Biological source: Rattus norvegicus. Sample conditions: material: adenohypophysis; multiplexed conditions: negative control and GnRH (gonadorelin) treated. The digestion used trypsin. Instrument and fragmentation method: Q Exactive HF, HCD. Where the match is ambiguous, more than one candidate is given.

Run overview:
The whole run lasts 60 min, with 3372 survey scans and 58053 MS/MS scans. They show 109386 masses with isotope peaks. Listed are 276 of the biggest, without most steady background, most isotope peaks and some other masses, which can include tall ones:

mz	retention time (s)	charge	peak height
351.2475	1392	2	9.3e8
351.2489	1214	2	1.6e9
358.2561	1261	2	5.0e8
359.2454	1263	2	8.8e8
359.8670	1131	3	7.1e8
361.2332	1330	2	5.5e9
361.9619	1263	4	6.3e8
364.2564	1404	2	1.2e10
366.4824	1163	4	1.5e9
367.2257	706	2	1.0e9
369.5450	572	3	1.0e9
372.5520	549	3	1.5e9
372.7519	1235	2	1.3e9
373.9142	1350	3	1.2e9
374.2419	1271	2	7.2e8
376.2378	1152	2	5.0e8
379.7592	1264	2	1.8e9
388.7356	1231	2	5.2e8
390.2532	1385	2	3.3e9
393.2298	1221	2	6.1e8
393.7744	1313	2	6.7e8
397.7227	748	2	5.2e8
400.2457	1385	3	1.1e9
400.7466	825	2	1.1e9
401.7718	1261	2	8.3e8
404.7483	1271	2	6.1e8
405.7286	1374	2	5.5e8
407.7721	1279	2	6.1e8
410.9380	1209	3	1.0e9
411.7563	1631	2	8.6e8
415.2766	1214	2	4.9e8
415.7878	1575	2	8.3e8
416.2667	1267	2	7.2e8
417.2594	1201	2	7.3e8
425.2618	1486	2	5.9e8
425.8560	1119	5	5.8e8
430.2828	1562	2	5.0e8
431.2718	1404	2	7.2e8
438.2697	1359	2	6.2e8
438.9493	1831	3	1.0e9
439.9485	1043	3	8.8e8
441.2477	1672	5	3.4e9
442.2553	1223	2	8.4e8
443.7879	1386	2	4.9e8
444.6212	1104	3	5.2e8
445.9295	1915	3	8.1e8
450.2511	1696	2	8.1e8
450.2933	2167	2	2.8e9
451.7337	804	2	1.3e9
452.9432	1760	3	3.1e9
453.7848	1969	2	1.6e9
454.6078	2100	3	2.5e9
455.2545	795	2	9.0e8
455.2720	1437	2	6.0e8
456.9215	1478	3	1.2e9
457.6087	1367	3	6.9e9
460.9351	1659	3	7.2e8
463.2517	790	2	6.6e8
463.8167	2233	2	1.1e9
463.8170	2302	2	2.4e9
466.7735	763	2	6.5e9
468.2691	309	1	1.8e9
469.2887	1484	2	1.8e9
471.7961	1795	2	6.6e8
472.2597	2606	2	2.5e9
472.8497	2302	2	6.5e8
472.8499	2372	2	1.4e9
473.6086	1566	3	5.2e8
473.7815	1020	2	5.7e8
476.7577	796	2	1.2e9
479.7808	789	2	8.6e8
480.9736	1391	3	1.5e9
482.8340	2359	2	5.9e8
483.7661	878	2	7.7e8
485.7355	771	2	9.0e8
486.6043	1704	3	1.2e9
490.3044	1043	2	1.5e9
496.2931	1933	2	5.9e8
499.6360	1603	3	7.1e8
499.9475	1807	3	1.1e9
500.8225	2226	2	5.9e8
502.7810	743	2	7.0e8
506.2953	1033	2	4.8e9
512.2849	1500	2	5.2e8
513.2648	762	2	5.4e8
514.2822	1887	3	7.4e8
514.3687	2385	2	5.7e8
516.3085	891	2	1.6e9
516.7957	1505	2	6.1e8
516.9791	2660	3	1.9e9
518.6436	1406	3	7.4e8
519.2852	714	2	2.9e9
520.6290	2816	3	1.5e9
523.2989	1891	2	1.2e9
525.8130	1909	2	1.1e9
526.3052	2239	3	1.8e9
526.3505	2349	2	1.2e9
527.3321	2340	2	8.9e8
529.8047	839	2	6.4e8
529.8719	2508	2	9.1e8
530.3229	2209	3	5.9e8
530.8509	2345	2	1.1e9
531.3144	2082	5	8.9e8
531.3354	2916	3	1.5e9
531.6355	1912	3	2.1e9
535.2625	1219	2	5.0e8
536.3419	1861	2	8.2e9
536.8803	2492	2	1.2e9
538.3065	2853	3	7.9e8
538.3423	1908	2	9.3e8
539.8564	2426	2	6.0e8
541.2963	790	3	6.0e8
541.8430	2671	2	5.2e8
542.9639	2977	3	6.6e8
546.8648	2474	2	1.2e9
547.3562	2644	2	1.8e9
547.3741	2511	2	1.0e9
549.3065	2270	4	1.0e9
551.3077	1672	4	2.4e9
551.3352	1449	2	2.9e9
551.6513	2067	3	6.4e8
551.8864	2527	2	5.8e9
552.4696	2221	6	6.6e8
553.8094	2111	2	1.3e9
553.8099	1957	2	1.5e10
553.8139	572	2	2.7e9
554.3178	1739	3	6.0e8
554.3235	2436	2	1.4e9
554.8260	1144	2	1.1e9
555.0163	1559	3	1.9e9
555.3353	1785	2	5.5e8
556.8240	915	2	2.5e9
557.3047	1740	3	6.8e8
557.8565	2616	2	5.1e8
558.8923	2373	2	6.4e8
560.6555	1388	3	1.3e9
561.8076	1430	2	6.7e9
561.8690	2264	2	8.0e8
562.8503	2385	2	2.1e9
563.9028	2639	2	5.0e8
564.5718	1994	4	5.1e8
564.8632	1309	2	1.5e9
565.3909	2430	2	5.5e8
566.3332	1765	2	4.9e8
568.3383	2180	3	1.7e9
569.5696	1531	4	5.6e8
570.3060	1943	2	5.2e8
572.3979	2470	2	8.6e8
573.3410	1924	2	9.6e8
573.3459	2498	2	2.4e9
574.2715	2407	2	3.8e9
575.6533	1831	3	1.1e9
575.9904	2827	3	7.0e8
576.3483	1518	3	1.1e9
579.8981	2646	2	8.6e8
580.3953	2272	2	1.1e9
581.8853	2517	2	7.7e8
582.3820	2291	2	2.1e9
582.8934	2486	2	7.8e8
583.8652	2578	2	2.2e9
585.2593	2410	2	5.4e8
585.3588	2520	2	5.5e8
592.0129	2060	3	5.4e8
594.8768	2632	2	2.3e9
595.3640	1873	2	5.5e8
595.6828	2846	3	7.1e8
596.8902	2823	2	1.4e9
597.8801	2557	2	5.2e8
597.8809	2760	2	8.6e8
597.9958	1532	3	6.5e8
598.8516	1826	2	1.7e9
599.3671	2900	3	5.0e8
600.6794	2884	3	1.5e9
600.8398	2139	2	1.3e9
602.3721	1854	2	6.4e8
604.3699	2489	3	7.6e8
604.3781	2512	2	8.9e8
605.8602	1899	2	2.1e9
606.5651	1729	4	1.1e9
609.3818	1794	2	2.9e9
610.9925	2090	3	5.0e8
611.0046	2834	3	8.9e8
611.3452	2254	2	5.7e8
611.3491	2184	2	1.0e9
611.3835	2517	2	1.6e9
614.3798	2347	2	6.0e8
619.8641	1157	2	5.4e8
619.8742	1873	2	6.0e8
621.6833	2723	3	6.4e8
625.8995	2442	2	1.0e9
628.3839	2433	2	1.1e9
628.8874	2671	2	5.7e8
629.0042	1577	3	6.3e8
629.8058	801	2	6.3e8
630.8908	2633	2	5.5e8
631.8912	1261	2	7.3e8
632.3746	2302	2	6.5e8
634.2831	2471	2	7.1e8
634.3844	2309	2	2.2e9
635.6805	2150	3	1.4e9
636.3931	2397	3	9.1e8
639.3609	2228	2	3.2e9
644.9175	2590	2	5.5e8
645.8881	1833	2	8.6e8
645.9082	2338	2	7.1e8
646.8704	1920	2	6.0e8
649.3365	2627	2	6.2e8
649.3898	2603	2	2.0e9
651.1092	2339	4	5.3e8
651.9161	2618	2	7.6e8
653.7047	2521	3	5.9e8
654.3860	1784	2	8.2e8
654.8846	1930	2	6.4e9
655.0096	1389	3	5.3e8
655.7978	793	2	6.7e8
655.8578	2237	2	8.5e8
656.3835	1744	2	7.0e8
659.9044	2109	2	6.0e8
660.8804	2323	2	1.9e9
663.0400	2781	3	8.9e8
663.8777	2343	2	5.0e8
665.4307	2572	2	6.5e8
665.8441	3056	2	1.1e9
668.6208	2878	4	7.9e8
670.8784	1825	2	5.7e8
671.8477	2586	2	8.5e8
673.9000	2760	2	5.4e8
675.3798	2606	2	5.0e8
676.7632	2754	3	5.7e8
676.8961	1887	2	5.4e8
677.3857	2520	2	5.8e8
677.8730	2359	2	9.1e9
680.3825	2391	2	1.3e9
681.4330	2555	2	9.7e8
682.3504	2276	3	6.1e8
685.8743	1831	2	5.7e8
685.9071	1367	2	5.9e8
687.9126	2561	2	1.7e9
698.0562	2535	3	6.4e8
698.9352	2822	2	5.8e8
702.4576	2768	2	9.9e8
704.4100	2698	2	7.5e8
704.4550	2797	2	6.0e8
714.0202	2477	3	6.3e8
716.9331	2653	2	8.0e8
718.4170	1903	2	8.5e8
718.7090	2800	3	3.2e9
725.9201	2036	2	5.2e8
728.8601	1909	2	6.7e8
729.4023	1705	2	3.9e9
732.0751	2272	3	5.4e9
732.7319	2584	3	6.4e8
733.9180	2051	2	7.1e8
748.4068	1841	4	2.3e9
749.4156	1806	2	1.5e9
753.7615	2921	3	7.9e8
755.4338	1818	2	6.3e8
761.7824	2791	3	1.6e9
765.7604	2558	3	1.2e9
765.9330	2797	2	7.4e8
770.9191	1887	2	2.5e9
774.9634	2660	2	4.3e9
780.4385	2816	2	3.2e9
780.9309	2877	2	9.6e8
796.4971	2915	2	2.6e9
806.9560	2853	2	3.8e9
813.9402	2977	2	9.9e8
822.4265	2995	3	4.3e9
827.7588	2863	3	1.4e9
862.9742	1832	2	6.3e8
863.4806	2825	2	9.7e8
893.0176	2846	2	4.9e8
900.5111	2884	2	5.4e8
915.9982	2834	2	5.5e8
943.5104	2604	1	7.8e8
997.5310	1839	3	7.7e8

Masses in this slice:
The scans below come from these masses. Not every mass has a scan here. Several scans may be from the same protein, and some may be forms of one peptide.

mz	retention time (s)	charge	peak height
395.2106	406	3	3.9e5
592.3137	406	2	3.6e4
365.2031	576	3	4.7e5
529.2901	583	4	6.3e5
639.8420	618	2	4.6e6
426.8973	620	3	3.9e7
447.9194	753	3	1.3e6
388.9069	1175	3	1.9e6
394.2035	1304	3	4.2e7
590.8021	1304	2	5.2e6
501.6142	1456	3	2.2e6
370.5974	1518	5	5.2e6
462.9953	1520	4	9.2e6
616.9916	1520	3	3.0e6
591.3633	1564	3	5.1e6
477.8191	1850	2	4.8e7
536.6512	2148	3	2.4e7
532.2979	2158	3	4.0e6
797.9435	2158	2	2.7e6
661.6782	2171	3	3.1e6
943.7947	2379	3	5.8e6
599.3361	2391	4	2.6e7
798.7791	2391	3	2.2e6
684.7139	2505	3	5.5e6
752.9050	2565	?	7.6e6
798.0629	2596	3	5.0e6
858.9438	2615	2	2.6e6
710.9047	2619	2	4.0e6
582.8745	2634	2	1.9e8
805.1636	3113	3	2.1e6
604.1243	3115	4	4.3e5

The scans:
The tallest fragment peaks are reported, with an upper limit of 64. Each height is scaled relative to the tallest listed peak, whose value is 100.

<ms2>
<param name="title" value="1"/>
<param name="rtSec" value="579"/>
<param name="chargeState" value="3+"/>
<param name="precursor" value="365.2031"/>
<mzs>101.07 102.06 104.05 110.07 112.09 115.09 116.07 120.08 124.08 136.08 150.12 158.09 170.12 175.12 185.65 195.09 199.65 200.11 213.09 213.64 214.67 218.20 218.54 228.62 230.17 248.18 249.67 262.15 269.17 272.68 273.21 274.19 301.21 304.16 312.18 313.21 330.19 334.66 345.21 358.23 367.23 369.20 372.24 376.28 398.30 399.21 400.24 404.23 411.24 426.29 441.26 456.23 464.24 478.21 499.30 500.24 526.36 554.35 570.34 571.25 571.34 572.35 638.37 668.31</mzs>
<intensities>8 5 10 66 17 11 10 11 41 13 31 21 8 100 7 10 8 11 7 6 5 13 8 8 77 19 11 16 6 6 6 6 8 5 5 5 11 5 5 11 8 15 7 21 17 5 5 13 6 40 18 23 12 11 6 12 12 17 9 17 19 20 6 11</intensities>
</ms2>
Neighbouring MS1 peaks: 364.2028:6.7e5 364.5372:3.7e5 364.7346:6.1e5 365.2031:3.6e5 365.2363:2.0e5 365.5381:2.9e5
Best candidate: (tmt)-PVPDGHSR, confident
Protein: Endothelin-converting enzyme 1 (Ece1, P42893)
Fragment ions:
y1 175.12
whole tag 230.17
imm(H) 110.07
b2 426.29
y4 456.23
y1-NH3 158.09
a2 398.30
imm(R-NH3) 112.09
y2 262.15
y6 668.31
y3++ 200.11
y4++ 228.62
b4 638.37
y3 399.21
y6++ 334.66

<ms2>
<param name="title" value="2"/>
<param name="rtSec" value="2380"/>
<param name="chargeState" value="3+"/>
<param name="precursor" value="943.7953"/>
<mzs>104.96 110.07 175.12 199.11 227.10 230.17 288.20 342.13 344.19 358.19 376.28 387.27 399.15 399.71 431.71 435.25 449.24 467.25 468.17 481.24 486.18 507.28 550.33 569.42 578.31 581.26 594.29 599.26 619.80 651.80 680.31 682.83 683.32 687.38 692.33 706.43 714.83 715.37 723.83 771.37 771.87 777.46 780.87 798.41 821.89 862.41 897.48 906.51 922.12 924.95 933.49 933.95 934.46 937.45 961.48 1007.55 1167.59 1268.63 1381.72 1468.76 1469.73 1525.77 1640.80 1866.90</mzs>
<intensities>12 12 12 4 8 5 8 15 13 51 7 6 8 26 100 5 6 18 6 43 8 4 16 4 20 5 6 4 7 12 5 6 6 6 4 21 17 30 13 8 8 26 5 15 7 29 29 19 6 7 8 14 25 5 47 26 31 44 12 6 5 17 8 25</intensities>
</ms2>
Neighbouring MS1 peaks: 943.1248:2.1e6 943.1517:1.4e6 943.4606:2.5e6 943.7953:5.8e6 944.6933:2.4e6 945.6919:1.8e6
Best candidate: (tmt)-YNAHM(ox)VPEDGSLTC(cam)TEAGVYVLR picked at isotope +2, confident
Protein: SEC14-like protein 3 (Sec14l3, Q9Z1J8)
Fragment ions:
b5++ 431.71
b4++ 358.19
b6 961.48
y11 1268.63
b6++ 481.24
y10 1167.59
b4 715.37
b6-CH4SO 897.48
b5 862.41
y7 777.46
y9 1007.55
y17++ isotope 934.46
y17 1866.90
y6 706.43
b3 578.31
y8 906.51
b11-H2O++ 714.83
y14 1525.77
y4 550.33
b5-CH4SO 798.41
internal PED 342.13
y17++ 933.95
b11++ 723.83
y1 175.12
b9++ 651.80
y12 1381.72
imm(H) 110.07
internal PE 227.10
b12-H2O++ isotope 771.87
y15 1640.80
a6 933.49
b12-H2O++ 771.37
y2 288.20
internal PEDGS 486.18
internal PEDG 399.15
y17-H2O++ 924.95
b13-H2O++ 821.89
b8++ 594.29
a4 687.38
y3 387.27
y13 1468.76
whole tag 230.17
b10++ 680.31
precursor-NH3+++ 937.45
internal PE-CO 199.11
b2 507.28
internal PEDGSL 599.26

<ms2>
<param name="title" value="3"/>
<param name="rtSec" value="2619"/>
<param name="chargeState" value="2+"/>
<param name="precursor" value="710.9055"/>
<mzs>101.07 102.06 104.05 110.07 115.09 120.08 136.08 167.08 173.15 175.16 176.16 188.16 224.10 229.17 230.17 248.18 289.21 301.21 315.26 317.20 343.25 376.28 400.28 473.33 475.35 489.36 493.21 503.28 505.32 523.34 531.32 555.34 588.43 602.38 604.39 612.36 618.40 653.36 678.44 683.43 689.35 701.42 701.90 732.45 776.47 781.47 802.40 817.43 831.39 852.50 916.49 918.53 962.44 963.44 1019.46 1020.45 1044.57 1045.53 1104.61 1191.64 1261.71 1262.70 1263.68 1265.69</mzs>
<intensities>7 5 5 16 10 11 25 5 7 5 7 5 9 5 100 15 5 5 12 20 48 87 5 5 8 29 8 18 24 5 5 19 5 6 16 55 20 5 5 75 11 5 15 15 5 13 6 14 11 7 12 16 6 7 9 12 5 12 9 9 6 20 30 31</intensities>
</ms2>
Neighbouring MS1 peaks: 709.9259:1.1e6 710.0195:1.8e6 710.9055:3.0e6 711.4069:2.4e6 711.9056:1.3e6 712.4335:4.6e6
Best candidate: (tmt)-SWWQVEK(tmt), confident
Protein: Vesicle amine transport 1-like (Vat1l, M0R3N4)
Fragment ions:
whole tag 230.17
y1 376.28
y2 505.32
b1 317.20
b2 503.28
y5 918.53
y3 604.39
y4 732.45
precursor-H2O++ 701.90
b4 817.43
b6 1045.53
b5 916.49
y6 1104.61
imm(Q) 101.07
a1 289.21
imm(E) 102.06

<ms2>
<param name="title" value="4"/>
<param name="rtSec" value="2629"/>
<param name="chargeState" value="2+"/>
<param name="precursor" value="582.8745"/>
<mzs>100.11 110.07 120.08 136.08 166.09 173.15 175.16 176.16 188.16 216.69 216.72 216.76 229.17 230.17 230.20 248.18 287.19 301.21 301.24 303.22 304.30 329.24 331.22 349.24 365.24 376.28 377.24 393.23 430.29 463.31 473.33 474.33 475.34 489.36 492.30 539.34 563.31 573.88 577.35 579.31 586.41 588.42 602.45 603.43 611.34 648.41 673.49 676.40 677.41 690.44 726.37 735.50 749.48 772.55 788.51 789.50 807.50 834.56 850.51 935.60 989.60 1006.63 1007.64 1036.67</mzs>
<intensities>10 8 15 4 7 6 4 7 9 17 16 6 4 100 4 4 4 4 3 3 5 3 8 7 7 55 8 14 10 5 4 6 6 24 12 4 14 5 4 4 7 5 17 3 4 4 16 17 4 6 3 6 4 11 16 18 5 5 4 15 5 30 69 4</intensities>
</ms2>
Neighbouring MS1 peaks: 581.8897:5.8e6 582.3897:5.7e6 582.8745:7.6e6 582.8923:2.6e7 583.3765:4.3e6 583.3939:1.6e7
Best candidate: (ac)-RNHLIIK(tmt), fairly confident
Protein: RCG35935 (rCG_35935, A6IJQ1)
Fragment ions:
whole tag 230.17
y1 376.28
y2 489.36
b5 676.40
y3 602.45
b4 563.31
imm(H) 110.07
precursor-H2O++ 573.88

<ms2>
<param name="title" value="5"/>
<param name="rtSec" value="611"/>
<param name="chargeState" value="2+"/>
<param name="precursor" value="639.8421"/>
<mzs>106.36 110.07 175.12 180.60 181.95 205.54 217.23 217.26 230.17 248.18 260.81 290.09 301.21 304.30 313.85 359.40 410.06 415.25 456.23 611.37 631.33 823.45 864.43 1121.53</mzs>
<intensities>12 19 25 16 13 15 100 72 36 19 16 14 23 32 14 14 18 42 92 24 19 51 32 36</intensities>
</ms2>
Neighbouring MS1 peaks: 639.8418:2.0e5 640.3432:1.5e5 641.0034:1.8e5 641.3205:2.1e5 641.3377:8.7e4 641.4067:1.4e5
Compared with scan 1, the neutral mass is about 185.08 Da heavier. Recurring here: scan 1's y1 and y4. Moved by the same mass: scan 1's b2 to 611.37 (b4 here), b4 to 823.45 (b6 here).
Best candidate: (tmt)-ANPVPDGHSR, confident
Protein: Endothelin-converting enzyme 1 (Ece1, P42893)
Fragment ions:
y4 456.23
b6 823.45
b2 415.25
whole tag 230.17
y8 864.43
y1 175.12
b4 611.37
b1 301.21
precursor-NH3++ 631.33
imm(H) 110.07

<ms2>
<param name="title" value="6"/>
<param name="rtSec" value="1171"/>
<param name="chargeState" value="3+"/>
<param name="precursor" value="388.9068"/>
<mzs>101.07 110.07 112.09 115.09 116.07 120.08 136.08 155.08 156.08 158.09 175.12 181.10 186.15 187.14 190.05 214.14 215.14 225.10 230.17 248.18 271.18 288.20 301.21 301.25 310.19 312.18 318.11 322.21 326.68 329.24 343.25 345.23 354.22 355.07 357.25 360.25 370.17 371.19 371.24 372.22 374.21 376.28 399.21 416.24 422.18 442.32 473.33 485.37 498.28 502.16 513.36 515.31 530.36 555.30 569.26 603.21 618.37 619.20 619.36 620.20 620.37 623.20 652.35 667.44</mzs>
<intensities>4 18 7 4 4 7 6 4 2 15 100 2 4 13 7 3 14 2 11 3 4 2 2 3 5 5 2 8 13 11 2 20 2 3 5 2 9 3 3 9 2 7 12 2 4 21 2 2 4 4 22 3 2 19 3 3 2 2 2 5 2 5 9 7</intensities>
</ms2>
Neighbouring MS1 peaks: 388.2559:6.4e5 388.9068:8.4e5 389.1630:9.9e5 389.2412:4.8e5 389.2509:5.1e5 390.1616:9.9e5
Best candidate: (tmt)-VLAPGVSHR, confident
Protein: Mediator of DNA damage checkpoint protein 1 (Mdc1, Q5U2M8)
Fragment ions:
y1 175.12
b3 513.36
b2 442.32
y5 555.30
imm(H) 110.07
y1-NH3 158.09
y6++ 326.68
y3 399.21
b1 329.24
whole tag 230.17
y6 652.35
b5 667.44
imm(R-NH3) 112.09
y2 312.18
internal PG 155.08
y4 498.28
a1 301.25
a3 485.37
internal SH 225.10

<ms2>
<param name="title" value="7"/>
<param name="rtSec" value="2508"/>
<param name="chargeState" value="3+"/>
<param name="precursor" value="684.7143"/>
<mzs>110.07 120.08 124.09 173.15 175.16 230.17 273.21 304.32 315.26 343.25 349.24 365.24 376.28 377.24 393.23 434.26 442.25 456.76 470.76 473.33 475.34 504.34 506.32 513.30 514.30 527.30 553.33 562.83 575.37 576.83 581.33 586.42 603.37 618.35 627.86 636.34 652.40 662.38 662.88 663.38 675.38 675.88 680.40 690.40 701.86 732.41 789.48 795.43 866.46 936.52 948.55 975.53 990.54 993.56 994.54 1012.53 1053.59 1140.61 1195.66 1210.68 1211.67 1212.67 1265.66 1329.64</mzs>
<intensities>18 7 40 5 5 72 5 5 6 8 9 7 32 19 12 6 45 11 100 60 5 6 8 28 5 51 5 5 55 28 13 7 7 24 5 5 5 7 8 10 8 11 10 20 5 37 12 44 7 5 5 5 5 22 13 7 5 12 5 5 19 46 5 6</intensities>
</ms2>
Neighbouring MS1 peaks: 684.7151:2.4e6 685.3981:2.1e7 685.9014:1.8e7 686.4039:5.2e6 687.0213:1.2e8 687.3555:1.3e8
Best candidate: (tmt)-IYPTTFTM(ox)EHIPK(tmt), confident
Protein: Sad1 and UNC84 domain containing 1 (Sun1, A0A8I6A5F2)
Fragment ions:
whole tag 230.17
y2 473.33
a3 575.37
y1 376.28
imm(H) 110.07
precursor-CH4SO+++ 663.38
b2 506.32
b1 343.25
b3 603.37
y3 586.42
imm(F) 120.08
a1 315.26
b9-CH4SO 1265.66
b7 1053.59
Apparently also in the isolation window: (tmt)-FGFVDAQK(tmt) (2+), giving b2 434.26, b3 581.33, b4 680.40, y4 690.40, b5 795.43, b6 866.46, y7 993.56

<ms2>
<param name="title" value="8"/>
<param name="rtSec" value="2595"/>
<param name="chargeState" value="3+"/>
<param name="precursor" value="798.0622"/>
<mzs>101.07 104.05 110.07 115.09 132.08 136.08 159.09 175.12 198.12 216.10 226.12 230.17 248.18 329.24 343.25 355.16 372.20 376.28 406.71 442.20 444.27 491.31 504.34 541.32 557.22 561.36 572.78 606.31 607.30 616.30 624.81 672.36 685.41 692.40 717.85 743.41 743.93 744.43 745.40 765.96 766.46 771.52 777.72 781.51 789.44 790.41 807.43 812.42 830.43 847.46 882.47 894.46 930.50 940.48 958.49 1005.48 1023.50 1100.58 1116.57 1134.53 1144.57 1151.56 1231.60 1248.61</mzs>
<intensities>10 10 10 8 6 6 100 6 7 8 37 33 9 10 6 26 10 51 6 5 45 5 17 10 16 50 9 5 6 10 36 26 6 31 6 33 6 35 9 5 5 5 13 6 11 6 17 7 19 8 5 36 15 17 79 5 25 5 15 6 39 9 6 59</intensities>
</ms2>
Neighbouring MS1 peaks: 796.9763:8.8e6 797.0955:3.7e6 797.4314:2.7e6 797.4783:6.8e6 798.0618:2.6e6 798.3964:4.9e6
Best candidate: (tmt)-VDPMASQWPQESDMGQK(tmt), confident
Protein: Sad1 and UNC84 domain containing 1 (Sun1, A0A8I6A5F2)
Fragment ions:
imm(W) 159.09
b7 958.49
y9 1248.61
y1 376.28
y3 561.36
b2 444.27
b8 1144.57
internal PQ 226.12
y6 894.46
y9++ 624.81
whole tag 230.17
y4 692.40
internal PQE 355.16
b4 672.36
y7 1023.50
b6 830.43
y5 807.43
y2 504.34
b7-H2O 940.48
internal PQESD 557.22
a8 1116.57
a7 930.50
b3 541.32
y9-NH3++ 616.30
imm(M) 104.05
b1 329.24
imm(Q) 101.07
y8 1151.56
internal SQ 216.10
b6-H2O 812.42
internal PQ-CO 198.12
y8-NH3 1134.53
y10++ 717.85
y7-H2O 1005.48
internal PQES 442.20

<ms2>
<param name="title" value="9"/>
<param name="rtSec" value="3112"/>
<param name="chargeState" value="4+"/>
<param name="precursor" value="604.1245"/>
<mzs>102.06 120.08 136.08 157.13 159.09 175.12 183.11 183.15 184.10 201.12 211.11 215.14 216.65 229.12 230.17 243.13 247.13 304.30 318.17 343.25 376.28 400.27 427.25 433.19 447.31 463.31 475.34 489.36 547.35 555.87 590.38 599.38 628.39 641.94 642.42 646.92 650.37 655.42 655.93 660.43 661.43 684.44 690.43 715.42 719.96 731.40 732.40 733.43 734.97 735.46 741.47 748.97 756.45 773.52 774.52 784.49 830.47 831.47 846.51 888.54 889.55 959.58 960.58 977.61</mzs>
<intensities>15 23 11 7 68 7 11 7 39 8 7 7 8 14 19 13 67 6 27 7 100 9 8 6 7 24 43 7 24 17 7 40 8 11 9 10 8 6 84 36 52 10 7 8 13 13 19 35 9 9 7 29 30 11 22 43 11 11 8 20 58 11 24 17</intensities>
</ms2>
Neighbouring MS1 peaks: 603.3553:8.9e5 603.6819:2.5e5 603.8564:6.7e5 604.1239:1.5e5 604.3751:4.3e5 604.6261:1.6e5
Best candidate: (tmt)-IK(tmt)PVVDSLWALEEVK(tmt), confident
Protein: Vesicle amine transport 1-like (Vat1l, M0R3N4)
Fragment ions:
y1 376.28
b8++ 655.93
imm(W) 159.09
b10++ 784.49
y2 475.34
b7++ 599.38
y4 733.43
b9++ 748.97
whole tag 230.17
b6++ 555.87
imm(E) 102.06
b8-H2O++ 646.92
y5 846.51
y4-H2O 715.42
b1 343.25
b7-H2O++ 590.38

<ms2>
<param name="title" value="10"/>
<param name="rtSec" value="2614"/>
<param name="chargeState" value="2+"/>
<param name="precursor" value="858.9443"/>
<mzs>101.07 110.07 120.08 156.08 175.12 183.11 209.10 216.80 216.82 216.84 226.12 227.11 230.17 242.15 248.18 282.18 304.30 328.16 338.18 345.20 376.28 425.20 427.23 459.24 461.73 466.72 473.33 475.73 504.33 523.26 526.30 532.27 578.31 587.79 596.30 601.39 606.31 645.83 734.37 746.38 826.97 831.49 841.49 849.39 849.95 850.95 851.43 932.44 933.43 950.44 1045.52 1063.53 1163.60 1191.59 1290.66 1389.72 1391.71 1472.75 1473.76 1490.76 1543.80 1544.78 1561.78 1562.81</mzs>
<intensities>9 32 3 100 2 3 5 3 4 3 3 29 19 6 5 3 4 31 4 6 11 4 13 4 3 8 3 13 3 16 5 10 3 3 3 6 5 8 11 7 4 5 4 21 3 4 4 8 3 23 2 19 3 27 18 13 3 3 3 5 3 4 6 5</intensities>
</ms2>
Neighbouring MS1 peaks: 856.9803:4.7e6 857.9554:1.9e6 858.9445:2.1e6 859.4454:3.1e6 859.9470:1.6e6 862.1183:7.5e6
Best candidate: (tmt)-DNFQDTLQVVTAH, confident
Protein: Endothelin-converting enzyme 1 (Ece1, P42893)
Fragment ions:
y1 156.08
imm(H) 110.07
y3 328.16
y2 227.11
b8 1191.59
b6 950.44
b5 849.39
whole tag 230.17
b7 1063.53
b9 1290.66
y4 427.23
b10 1389.72
b4 734.37
imm(Q) 101.07
b6-H2O 932.44
b1 345.20
internal LQ 242.15
y2-H2O 209.10
b3 606.31
b11 1490.76
y5 526.30
b12-NH3 1544.78
b2 459.24
a8 1163.60
b11-NH3 1473.76
b11-H2O 1472.75
b12-H2O 1543.80
imm(F) 120.08
a3 578.31
b7-H2O 1045.52

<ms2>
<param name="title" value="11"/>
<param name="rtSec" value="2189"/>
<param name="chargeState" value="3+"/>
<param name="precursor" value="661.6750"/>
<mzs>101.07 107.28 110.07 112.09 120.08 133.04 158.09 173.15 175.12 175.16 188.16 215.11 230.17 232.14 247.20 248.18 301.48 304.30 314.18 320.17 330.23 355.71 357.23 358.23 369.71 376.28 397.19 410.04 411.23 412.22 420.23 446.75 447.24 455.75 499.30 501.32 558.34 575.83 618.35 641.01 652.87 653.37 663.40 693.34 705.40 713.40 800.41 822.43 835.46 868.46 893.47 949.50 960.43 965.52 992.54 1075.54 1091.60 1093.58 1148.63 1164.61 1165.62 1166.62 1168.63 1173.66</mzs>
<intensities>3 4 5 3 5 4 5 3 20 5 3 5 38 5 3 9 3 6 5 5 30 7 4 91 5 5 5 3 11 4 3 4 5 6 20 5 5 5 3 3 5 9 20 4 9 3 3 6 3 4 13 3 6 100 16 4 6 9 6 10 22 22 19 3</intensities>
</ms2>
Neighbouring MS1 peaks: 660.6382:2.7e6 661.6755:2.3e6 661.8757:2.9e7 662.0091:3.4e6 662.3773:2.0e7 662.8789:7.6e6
Best candidate: (tmt)-GHTGGVTALC(cam)WDPVQR, confident
Protein: WD repeat and FYVE domain containing 2 (Wdfy2, D4A0J0)
Fragment ions:
whole tag 230.17
y1 175.12
y4 499.30
b7-H2O++ 411.23
b8++ 455.75
y7 960.43
y1-NH3 158.09
b6++ 369.71
imm(H) 110.07
b5++ 320.17
b8-H2O++ 446.75
imm(C(cam)) 133.04
imm(R-NH3) 112.09
b7++ 420.23
y6 800.41
imm(Q) 101.07
Apparently also in the isolation window: (tmt)-QPYFGAVVGR (2+), giving y2 232.14, y5 501.32, y6 558.34, b3 618.35, y7 705.40, b5 822.43, y8 868.46, b6 893.47, y9 965.52, b7 992.54, b9 1148.63

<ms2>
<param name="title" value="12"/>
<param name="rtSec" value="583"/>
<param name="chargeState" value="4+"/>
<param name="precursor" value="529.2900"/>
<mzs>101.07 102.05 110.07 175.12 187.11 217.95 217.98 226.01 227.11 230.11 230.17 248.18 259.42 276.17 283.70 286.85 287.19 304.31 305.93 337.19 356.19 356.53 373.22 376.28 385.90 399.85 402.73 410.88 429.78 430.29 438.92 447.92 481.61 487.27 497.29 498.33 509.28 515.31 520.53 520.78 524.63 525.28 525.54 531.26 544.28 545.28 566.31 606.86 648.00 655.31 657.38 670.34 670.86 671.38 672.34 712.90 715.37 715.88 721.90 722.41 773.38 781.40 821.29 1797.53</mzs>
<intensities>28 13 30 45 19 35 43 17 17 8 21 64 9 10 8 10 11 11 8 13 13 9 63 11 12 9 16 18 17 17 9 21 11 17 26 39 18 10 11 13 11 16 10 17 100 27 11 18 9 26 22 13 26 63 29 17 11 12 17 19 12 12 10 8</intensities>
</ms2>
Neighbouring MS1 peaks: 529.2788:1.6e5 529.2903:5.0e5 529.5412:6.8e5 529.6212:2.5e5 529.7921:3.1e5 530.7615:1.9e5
Best candidate: (tmt)-K(tmt)RDPAEGETQGNPTR, confident
Protein: Mediator of DNA damage checkpoint protein 1 (Mdc1, Q5U2M8)
Fragment ions:
y5 544.28
b8++ 671.38
y3 373.22
y1 175.12
y6 672.34
imm(Q) 101.07
y6-NH3 655.31
whole tag 230.17
b8+++ 447.92
y3++ 187.11
b7++ 606.86
b9++ 721.90
b3++ isotope 430.29
b9-H2O++ 712.90
b3++ 429.78
imm(E) 102.05
y3-NH3 356.19
y7 773.38
b6+++ 385.90
b3+++ isotope 287.19
b9+++ 481.61
y2 276.17
b3+++ 286.85

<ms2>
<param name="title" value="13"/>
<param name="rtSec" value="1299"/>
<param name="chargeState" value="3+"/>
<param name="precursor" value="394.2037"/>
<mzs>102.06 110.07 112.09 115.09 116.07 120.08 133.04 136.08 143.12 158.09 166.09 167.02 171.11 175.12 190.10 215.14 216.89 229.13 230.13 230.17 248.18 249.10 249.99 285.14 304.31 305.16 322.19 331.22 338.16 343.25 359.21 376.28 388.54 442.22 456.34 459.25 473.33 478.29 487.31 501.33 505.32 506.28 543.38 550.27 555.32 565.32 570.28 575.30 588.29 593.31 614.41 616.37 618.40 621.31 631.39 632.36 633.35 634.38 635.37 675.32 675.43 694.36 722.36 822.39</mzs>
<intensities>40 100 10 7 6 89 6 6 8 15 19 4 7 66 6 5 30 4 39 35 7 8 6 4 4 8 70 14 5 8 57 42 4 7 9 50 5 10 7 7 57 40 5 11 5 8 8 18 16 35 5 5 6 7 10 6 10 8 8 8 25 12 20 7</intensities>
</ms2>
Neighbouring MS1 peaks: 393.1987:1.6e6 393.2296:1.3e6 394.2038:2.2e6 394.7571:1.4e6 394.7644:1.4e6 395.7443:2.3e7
Best candidate: (tmt)-EFSEHFR, confident
Protein: Endothelin-converting enzyme 1 (Ece1, P42893)
Fragment ions:
imm(H) 110.07
imm(F) 120.08
y2 322.19
y1 175.12
b1 359.21
y3 459.25
b2 506.28
imm(E) 102.06
y3++ 230.13
whole tag 230.17
b3 593.31
b4 722.36
b3-H2O 575.30
y4 588.29
y1-NH3 158.09
a1 331.22
a4 694.36
imm(R-NH3) 112.09
a2 478.29
a3 565.32
y2-NH3 305.16
y5 675.32
y4-H2O 570.28
y3-NH3 442.22
y6 822.39
y5++ 338.16
internal HF 285.14

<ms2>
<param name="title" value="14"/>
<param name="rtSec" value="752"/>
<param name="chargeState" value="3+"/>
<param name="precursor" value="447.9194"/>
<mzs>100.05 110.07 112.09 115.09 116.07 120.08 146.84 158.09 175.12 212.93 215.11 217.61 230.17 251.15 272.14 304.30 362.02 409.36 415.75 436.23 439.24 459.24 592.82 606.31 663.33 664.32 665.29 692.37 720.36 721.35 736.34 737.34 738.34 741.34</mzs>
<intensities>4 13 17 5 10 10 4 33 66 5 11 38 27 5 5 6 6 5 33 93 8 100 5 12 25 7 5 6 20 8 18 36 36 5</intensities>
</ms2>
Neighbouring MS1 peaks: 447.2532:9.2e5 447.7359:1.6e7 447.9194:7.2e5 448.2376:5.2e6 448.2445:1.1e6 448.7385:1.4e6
Best candidate: no confident match

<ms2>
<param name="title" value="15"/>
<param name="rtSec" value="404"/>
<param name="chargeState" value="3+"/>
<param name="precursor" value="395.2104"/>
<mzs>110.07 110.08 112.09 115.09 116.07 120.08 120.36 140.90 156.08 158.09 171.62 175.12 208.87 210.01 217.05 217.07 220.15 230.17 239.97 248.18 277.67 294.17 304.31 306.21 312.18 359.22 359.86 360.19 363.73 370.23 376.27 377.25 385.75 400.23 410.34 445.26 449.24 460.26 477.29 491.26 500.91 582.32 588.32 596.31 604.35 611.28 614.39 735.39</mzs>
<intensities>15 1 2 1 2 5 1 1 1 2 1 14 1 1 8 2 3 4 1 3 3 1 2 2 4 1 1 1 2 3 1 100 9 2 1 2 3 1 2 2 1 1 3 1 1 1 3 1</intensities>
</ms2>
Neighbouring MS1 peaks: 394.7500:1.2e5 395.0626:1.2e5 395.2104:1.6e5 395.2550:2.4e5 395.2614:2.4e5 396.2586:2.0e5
Best candidate: (tmt)-ETQFHHR, confident
Protein: IQ motif and Sec7 domain ArfGEF 2 (Iqsec2, A0A8I6GKX8)
Fragment ions:
imm(H) 110.07
y1 175.12
imm(F) 120.08
whole tag 230.17
y2 312.18
b3 588.32
y3 449.24
imm(R-NH3) 112.09
y1-NH3 158.09
b4 735.39
b2 460.26
y4 596.31
b1 359.22

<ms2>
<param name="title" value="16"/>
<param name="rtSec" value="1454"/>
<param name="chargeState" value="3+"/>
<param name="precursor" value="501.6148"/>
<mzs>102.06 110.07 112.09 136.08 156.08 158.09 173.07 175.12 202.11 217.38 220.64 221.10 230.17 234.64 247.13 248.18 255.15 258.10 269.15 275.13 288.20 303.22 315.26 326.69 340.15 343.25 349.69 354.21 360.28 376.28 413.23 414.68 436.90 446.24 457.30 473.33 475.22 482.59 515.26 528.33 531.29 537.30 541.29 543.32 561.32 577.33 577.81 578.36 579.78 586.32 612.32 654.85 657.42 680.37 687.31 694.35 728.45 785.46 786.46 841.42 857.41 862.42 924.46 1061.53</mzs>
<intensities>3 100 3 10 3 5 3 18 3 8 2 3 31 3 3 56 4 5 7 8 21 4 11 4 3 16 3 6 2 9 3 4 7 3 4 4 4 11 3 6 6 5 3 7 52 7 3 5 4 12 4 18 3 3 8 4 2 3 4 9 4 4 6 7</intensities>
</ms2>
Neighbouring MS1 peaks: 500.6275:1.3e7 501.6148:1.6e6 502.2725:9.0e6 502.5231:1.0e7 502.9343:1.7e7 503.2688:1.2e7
Best candidate: (tmt)-VQALSYAQHTR, confident
Protein: WD repeat and FYVE domain containing 2 (Wdfy2, D4A0J0)
Fragment ions:
imm(H) 110.07
whole tag 230.17
y1 175.12
imm(Y) 136.08
b3 528.33
y1-NH3 158.09
y7 862.42
y5 612.32
b2 457.30
y3 413.23
y9-NH3++ 515.26
y4 541.29
imm(R-NH3) 112.09
b5 728.45

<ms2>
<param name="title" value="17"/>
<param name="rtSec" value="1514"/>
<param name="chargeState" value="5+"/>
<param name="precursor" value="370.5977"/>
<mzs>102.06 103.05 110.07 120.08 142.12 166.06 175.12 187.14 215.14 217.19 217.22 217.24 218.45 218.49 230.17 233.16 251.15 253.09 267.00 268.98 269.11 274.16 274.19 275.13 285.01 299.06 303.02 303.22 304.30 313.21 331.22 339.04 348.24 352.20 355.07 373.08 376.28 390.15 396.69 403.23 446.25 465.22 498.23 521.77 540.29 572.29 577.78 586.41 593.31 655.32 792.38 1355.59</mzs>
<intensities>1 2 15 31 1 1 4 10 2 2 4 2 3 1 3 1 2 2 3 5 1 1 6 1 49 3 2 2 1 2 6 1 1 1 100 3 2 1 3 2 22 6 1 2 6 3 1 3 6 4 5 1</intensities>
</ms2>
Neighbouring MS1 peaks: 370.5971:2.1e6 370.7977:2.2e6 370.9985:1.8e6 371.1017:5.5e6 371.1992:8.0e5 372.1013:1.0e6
Best candidate: (tmt)-TDFLTLHHDHEVR, confident
Protein: Sad1 and UNC84 domain containing 1 (Sun1, A0A8I6A5F2)
Fragment ions:
imm(F) 120.08
b2 446.25
imm(H) 110.07
y7++ 465.22
y4 540.29
y2 274.19
b1 331.22
b3 593.31
y6 792.38
y1 175.12
y5 655.32
whole tag 230.17
y6++ 396.69
y9++ 572.29
y3 403.23
y8++ 521.77
a1 303.22
internal TLH 352.20
imm(E) 102.06
internal HHD 390.15

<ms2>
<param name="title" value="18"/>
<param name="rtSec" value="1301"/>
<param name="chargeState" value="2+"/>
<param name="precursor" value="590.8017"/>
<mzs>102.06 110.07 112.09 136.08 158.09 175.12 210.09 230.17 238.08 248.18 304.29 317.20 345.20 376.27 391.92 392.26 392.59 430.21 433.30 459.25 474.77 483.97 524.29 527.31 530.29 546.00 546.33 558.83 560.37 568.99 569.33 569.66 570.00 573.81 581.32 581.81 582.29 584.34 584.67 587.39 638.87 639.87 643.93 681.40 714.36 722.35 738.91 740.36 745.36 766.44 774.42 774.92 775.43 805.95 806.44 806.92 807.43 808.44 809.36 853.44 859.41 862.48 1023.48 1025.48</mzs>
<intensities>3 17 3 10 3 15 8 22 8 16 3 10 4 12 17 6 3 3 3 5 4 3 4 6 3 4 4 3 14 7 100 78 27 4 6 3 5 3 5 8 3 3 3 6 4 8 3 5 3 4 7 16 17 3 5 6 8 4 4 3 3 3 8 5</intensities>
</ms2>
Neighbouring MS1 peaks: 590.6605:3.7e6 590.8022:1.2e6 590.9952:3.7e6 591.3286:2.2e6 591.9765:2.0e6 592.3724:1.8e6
Same neutral mass as scan 13, in a different charge state and at about the same time. Recurring here: scan 13's b4, y1 and y3.
Best candidate: (tmt)-EFSEHFR, fairly confident
Protein: Endothelin-converting enzyme 1 (Ece1, P42893)
Fragment ions:
whole tag 230.17
imm(H) 110.07
y1 175.12
b4 722.35
y3 459.25
precursor-NH3++ 582.29
b5++ 430.21
y1-NH3 158.09
b5 859.41
imm(E) 102.06
imm(R-NH3) 112.09

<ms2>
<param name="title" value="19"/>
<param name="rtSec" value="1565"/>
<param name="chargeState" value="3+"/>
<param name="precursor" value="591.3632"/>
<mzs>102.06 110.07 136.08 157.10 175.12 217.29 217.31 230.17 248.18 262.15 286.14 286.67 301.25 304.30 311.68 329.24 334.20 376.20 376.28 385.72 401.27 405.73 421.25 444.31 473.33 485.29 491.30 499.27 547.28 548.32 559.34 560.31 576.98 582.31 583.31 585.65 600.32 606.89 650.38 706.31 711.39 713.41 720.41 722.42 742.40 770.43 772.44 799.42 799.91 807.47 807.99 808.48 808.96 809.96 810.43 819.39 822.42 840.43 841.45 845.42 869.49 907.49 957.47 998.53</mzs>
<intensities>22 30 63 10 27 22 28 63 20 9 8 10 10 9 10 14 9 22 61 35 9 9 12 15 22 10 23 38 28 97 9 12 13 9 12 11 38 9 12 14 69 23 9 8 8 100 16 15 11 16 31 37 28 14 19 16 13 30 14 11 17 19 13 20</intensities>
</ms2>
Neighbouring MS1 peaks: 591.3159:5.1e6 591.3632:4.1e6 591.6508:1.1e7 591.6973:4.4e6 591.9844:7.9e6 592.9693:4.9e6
Best candidate: (tmt)-VC(cam)APVEGK(tmt)PK(tmt), fairly confident
Protein: BRCA1-A complex subunit RAP80 (Uimc1, Q5PQK4)
Fragment ions:
whole tag 230.17
y1 376.28
y9-H2O++ 713.41
imm(E) 102.06
y2 473.33
y4++ 444.31
b1 329.24
b3 560.31
b8++ 650.38
a1 301.25
y7++ 606.89
y9++ 722.42

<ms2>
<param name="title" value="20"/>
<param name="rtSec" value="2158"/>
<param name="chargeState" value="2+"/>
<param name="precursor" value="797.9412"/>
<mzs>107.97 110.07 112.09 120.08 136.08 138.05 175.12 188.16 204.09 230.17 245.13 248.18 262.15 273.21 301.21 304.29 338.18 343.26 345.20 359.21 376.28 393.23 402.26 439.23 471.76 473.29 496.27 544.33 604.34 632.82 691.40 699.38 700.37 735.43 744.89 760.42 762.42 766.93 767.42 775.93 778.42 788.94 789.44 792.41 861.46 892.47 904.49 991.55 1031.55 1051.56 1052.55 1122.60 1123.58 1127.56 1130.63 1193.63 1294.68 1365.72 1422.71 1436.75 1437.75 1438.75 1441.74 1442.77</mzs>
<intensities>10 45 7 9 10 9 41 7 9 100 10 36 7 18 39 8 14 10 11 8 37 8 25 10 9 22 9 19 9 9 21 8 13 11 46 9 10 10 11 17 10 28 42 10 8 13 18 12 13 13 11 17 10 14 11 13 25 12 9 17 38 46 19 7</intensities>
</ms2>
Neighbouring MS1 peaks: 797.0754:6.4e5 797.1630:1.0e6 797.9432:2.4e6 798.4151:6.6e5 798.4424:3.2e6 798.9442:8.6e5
Best candidate: (tmt)-ATAAFSNVGTAISR, confident
Protein: TPD52 like 1 (Tpd52l1, A0A8I6G8U7)
Fragment ions:
whole tag 230.17
precursor-NH3++ 789.44
y1 175.12
b1 301.21
precursor-H2O++ 788.94
y13 1294.68
b2 402.26
b3 473.29
b5 691.40
b4 544.33
a1 273.21
y9 904.49
y11 1122.60
y10 1051.56
y12 1193.63
b7 892.47
b8 991.55
b6 778.42
y2-NH3 245.13
b6-H2O 760.42
imm(F) 120.08
y6 604.34
y2 262.15
imm(R-NH3) 112.09

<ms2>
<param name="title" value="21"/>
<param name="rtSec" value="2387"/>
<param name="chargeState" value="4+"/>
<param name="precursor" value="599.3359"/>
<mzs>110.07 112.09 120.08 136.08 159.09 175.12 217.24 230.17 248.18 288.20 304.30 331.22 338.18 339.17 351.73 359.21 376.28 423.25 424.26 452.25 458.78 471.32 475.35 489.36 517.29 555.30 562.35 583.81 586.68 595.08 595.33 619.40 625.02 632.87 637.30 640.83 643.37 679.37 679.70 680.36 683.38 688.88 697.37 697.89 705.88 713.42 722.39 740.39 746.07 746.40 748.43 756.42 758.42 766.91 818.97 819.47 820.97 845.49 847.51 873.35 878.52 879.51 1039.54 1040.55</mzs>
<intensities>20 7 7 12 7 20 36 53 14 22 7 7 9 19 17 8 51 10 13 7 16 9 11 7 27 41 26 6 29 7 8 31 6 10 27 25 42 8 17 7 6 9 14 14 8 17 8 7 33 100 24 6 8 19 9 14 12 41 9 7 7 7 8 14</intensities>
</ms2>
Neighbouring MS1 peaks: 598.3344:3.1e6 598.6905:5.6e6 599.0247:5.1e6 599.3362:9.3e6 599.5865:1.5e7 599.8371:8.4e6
Best candidate: (tmt)-EYDK(tmt)DGNLRPWWK(tmt), confident
Protein: Endothelin-converting enzyme 1 (Ece1, P42893)
Fragment ions:
whole tag 230.17
y1 376.28
y8++ 643.37
b5++ 555.30
y4 845.49
y10+++ 586.68
b9+++ 517.29
b3 637.30
y2 562.35
b7++ 640.83
y3 748.43
b9-NH3++ 766.91
b8++ 697.37
imm(Y) 136.08
y4++ 423.25
y12+++ 679.37
b1 359.21
precursor-NH3++++ isotope 595.33
a1 331.22
y10++ 879.51
precursor-NH3++++ 595.08
imm(W) 159.09
imm(R-NH3) 112.09
b6++ 583.81
y11+++ 625.02

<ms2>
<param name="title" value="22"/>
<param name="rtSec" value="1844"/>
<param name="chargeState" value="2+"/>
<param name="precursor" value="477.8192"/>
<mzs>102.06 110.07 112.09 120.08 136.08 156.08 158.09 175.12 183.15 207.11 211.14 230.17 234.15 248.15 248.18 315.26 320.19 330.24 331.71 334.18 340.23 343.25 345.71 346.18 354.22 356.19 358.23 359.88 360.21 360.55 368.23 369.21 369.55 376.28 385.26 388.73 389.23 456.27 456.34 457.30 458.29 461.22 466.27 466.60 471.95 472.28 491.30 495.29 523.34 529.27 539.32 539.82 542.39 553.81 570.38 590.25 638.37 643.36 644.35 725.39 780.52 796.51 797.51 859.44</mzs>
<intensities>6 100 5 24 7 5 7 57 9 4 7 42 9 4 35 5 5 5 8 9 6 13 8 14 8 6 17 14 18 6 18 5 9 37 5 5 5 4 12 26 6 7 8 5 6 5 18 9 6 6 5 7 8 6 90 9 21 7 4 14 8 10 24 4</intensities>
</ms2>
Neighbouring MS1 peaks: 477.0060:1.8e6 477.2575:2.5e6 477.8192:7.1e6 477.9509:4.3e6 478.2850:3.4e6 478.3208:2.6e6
Best candidate: (tmt)-GAVIPIR, leaning
Protein: S-adenosylmethionine synthase isoform type-2 (Mat2a, P18298), if the peptide is right
Fragment ions:
b4 570.38
y1 175.12
whole tag 230.17
b3 457.30
y3-NH3 368.23
b2 358.23
b6 780.52
a4 542.39
y1-NH3 158.09
y3 385.26
imm(R-NH3) 112.09
a2 330.24

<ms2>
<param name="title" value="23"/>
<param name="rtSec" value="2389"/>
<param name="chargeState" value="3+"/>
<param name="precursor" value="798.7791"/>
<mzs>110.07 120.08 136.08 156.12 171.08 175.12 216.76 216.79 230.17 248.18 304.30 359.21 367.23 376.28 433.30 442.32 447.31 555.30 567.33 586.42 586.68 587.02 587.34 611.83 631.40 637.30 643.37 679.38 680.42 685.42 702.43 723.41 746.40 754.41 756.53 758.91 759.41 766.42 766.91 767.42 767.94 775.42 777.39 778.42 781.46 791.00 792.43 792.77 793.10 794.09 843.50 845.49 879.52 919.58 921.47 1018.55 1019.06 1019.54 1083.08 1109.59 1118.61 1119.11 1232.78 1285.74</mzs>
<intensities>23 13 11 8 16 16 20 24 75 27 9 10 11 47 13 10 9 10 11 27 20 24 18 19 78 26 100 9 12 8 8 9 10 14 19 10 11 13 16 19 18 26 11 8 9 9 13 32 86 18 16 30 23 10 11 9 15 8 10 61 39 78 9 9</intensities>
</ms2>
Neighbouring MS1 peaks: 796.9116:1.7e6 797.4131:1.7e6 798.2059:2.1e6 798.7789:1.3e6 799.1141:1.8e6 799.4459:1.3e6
Same neutral mass as scan 21, at another charge and at about the same time. Recurring here: that scan's b3, b5++, y1, y4, y8++, y10++, y10+++ and y12+++.
Best candidate: (tmt)-EYDK(tmt)DGNLRPWWK(tmt), fairly confident
Protein: Endothelin-converting enzyme 1 (Ece1, P42893)
Fragment ions:
y8++ 643.37
precursor-NH3+++ 793.10
whole tag 230.17
b5 1109.59
y1 376.28
precursor-H2O+++ 792.77
y4 845.49
b9++ 775.42
b3 637.30
y10+++ isotope 587.02
y10++ 879.52
y10+++ 586.68
b9-NH3++ 766.91
y12++ isotope 1019.06
b9-H2O++ 766.42
imm(Y) 136.08
b5++ 555.30
b1 359.21
y12+++ 679.38
y12++ 1018.55
y8 1285.74

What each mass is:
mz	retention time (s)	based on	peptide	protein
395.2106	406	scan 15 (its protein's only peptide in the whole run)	(tmt)-ETQFHHR	Iqsec2 (rests on one peptide)
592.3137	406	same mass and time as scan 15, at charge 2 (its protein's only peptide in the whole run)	(tmt)-ETQFHHR	Iqsec2 (rests on one peptide)
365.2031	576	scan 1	(tmt)-PVPDGHSR	Ece1
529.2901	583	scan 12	(tmt)-K(tmt)RDPAEGETQGNPTR	Mdc1
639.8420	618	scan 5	(tmt)-ANPVPDGHSR	Ece1
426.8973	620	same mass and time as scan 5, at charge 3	(tmt)-ANPVPDGHSR	Ece1
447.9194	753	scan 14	unknown	-
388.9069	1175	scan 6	(tmt)-VLAPGVSHR	Mdc1
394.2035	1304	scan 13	(tmt)-EFSEHFR	Ece1
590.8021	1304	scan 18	(tmt)-EFSEHFR	Ece1
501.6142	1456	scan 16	(tmt)-VQALSYAQHTR	Wdfy2
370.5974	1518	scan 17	(tmt)-TDFLTLHHDHEVR	Sun1
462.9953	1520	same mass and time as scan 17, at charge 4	(tmt)-TDFLTLHHDHEVR	Sun1
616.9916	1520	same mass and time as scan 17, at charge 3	(tmt)-TDFLTLHHDHEVR	Sun1
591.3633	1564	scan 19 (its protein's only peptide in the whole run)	(tmt)-VC(cam)APVEGK(tmt)PK(tmt)	Uimc1 (rests on one peptide)
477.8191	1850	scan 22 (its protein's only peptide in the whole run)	(tmt)-GAVIPIR (uncertain)	Mat2a, if the peptide is right (rests on one peptide)
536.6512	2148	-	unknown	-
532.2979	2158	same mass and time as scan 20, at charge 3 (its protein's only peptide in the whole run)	(tmt)-ATAAFSNVGTAISR	Tpd52l1 (rests on one peptide)
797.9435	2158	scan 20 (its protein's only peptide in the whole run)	(tmt)-ATAAFSNVGTAISR	Tpd52l1 (rests on one peptide)
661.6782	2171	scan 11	(tmt)-GHTGGVTALC(cam)WDPVQR	Wdfy2
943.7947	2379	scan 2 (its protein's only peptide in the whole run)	(tmt)-YNAHM(ox)VPEDGSLTC(cam)TEAGVYVLR picked at isotope +2	Sec14l3 (rests on one peptide)
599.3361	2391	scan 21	(tmt)-EYDK(tmt)DGNLRPWWK(tmt)	Ece1
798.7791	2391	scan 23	(tmt)-EYDK(tmt)DGNLRPWWK(tmt)	Ece1
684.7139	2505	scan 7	(tmt)-IYPTTFTM(ox)EHIPK(tmt)	Sun1
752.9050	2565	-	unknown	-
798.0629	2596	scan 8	(tmt)-VDPMASQWPQESDMGQK(tmt)	Sun1
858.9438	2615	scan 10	(tmt)-DNFQDTLQVVTAH	Ece1
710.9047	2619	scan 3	(tmt)-SWWQVEK(tmt)	Vat1l
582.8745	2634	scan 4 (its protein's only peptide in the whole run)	(ac)-RNHLIIK(tmt)	RCG35935 (A6IJQ1) (rests on one peptide)
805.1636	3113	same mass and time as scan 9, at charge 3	(tmt)-IK(tmt)PVVDSLWALEEVK(tmt)	Vat1l
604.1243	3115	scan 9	(tmt)-IK(tmt)PVVDSLWALEEVK(tmt)	Vat1l

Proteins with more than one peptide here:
- Scans 1, 5, 10, 13, 18, 21 and 23: 5 peptides of Endothelin-converting enzyme 1 (Ece1, P42893). These scans cover residues 128-137, 210-222, 611-623 and 740-746 of its 762 residues.
- Scans 3 and 9: 2 peptides of Vesicle amine transport 1-like (Vat1l, M0R3N4). These scans cover residues 292-298 and 345-359 of its 417 residues.
- Scans 6 and 12: 2 peptides of Mediator of DNA damage checkpoint protein 1 (Mdc1, Q5U2M8). These scans cover residues 106-114 and 1059-1073 of its 1279 residues.
- Scans 7, 8 and 17: 3 peptides of Sad1 and UNC84 domain containing 1 (Sun1, A0A8I6A5F2). These scans cover residues 508-524, 588-600 and 846-858 of its 944 residues.
- Scans 11 and 16: 2 peptides of WD repeat and FYVE domain containing 2 (Wdfy2, D4A0J0). These scans cover residues 197-212 and 245-255 of its 400 residues.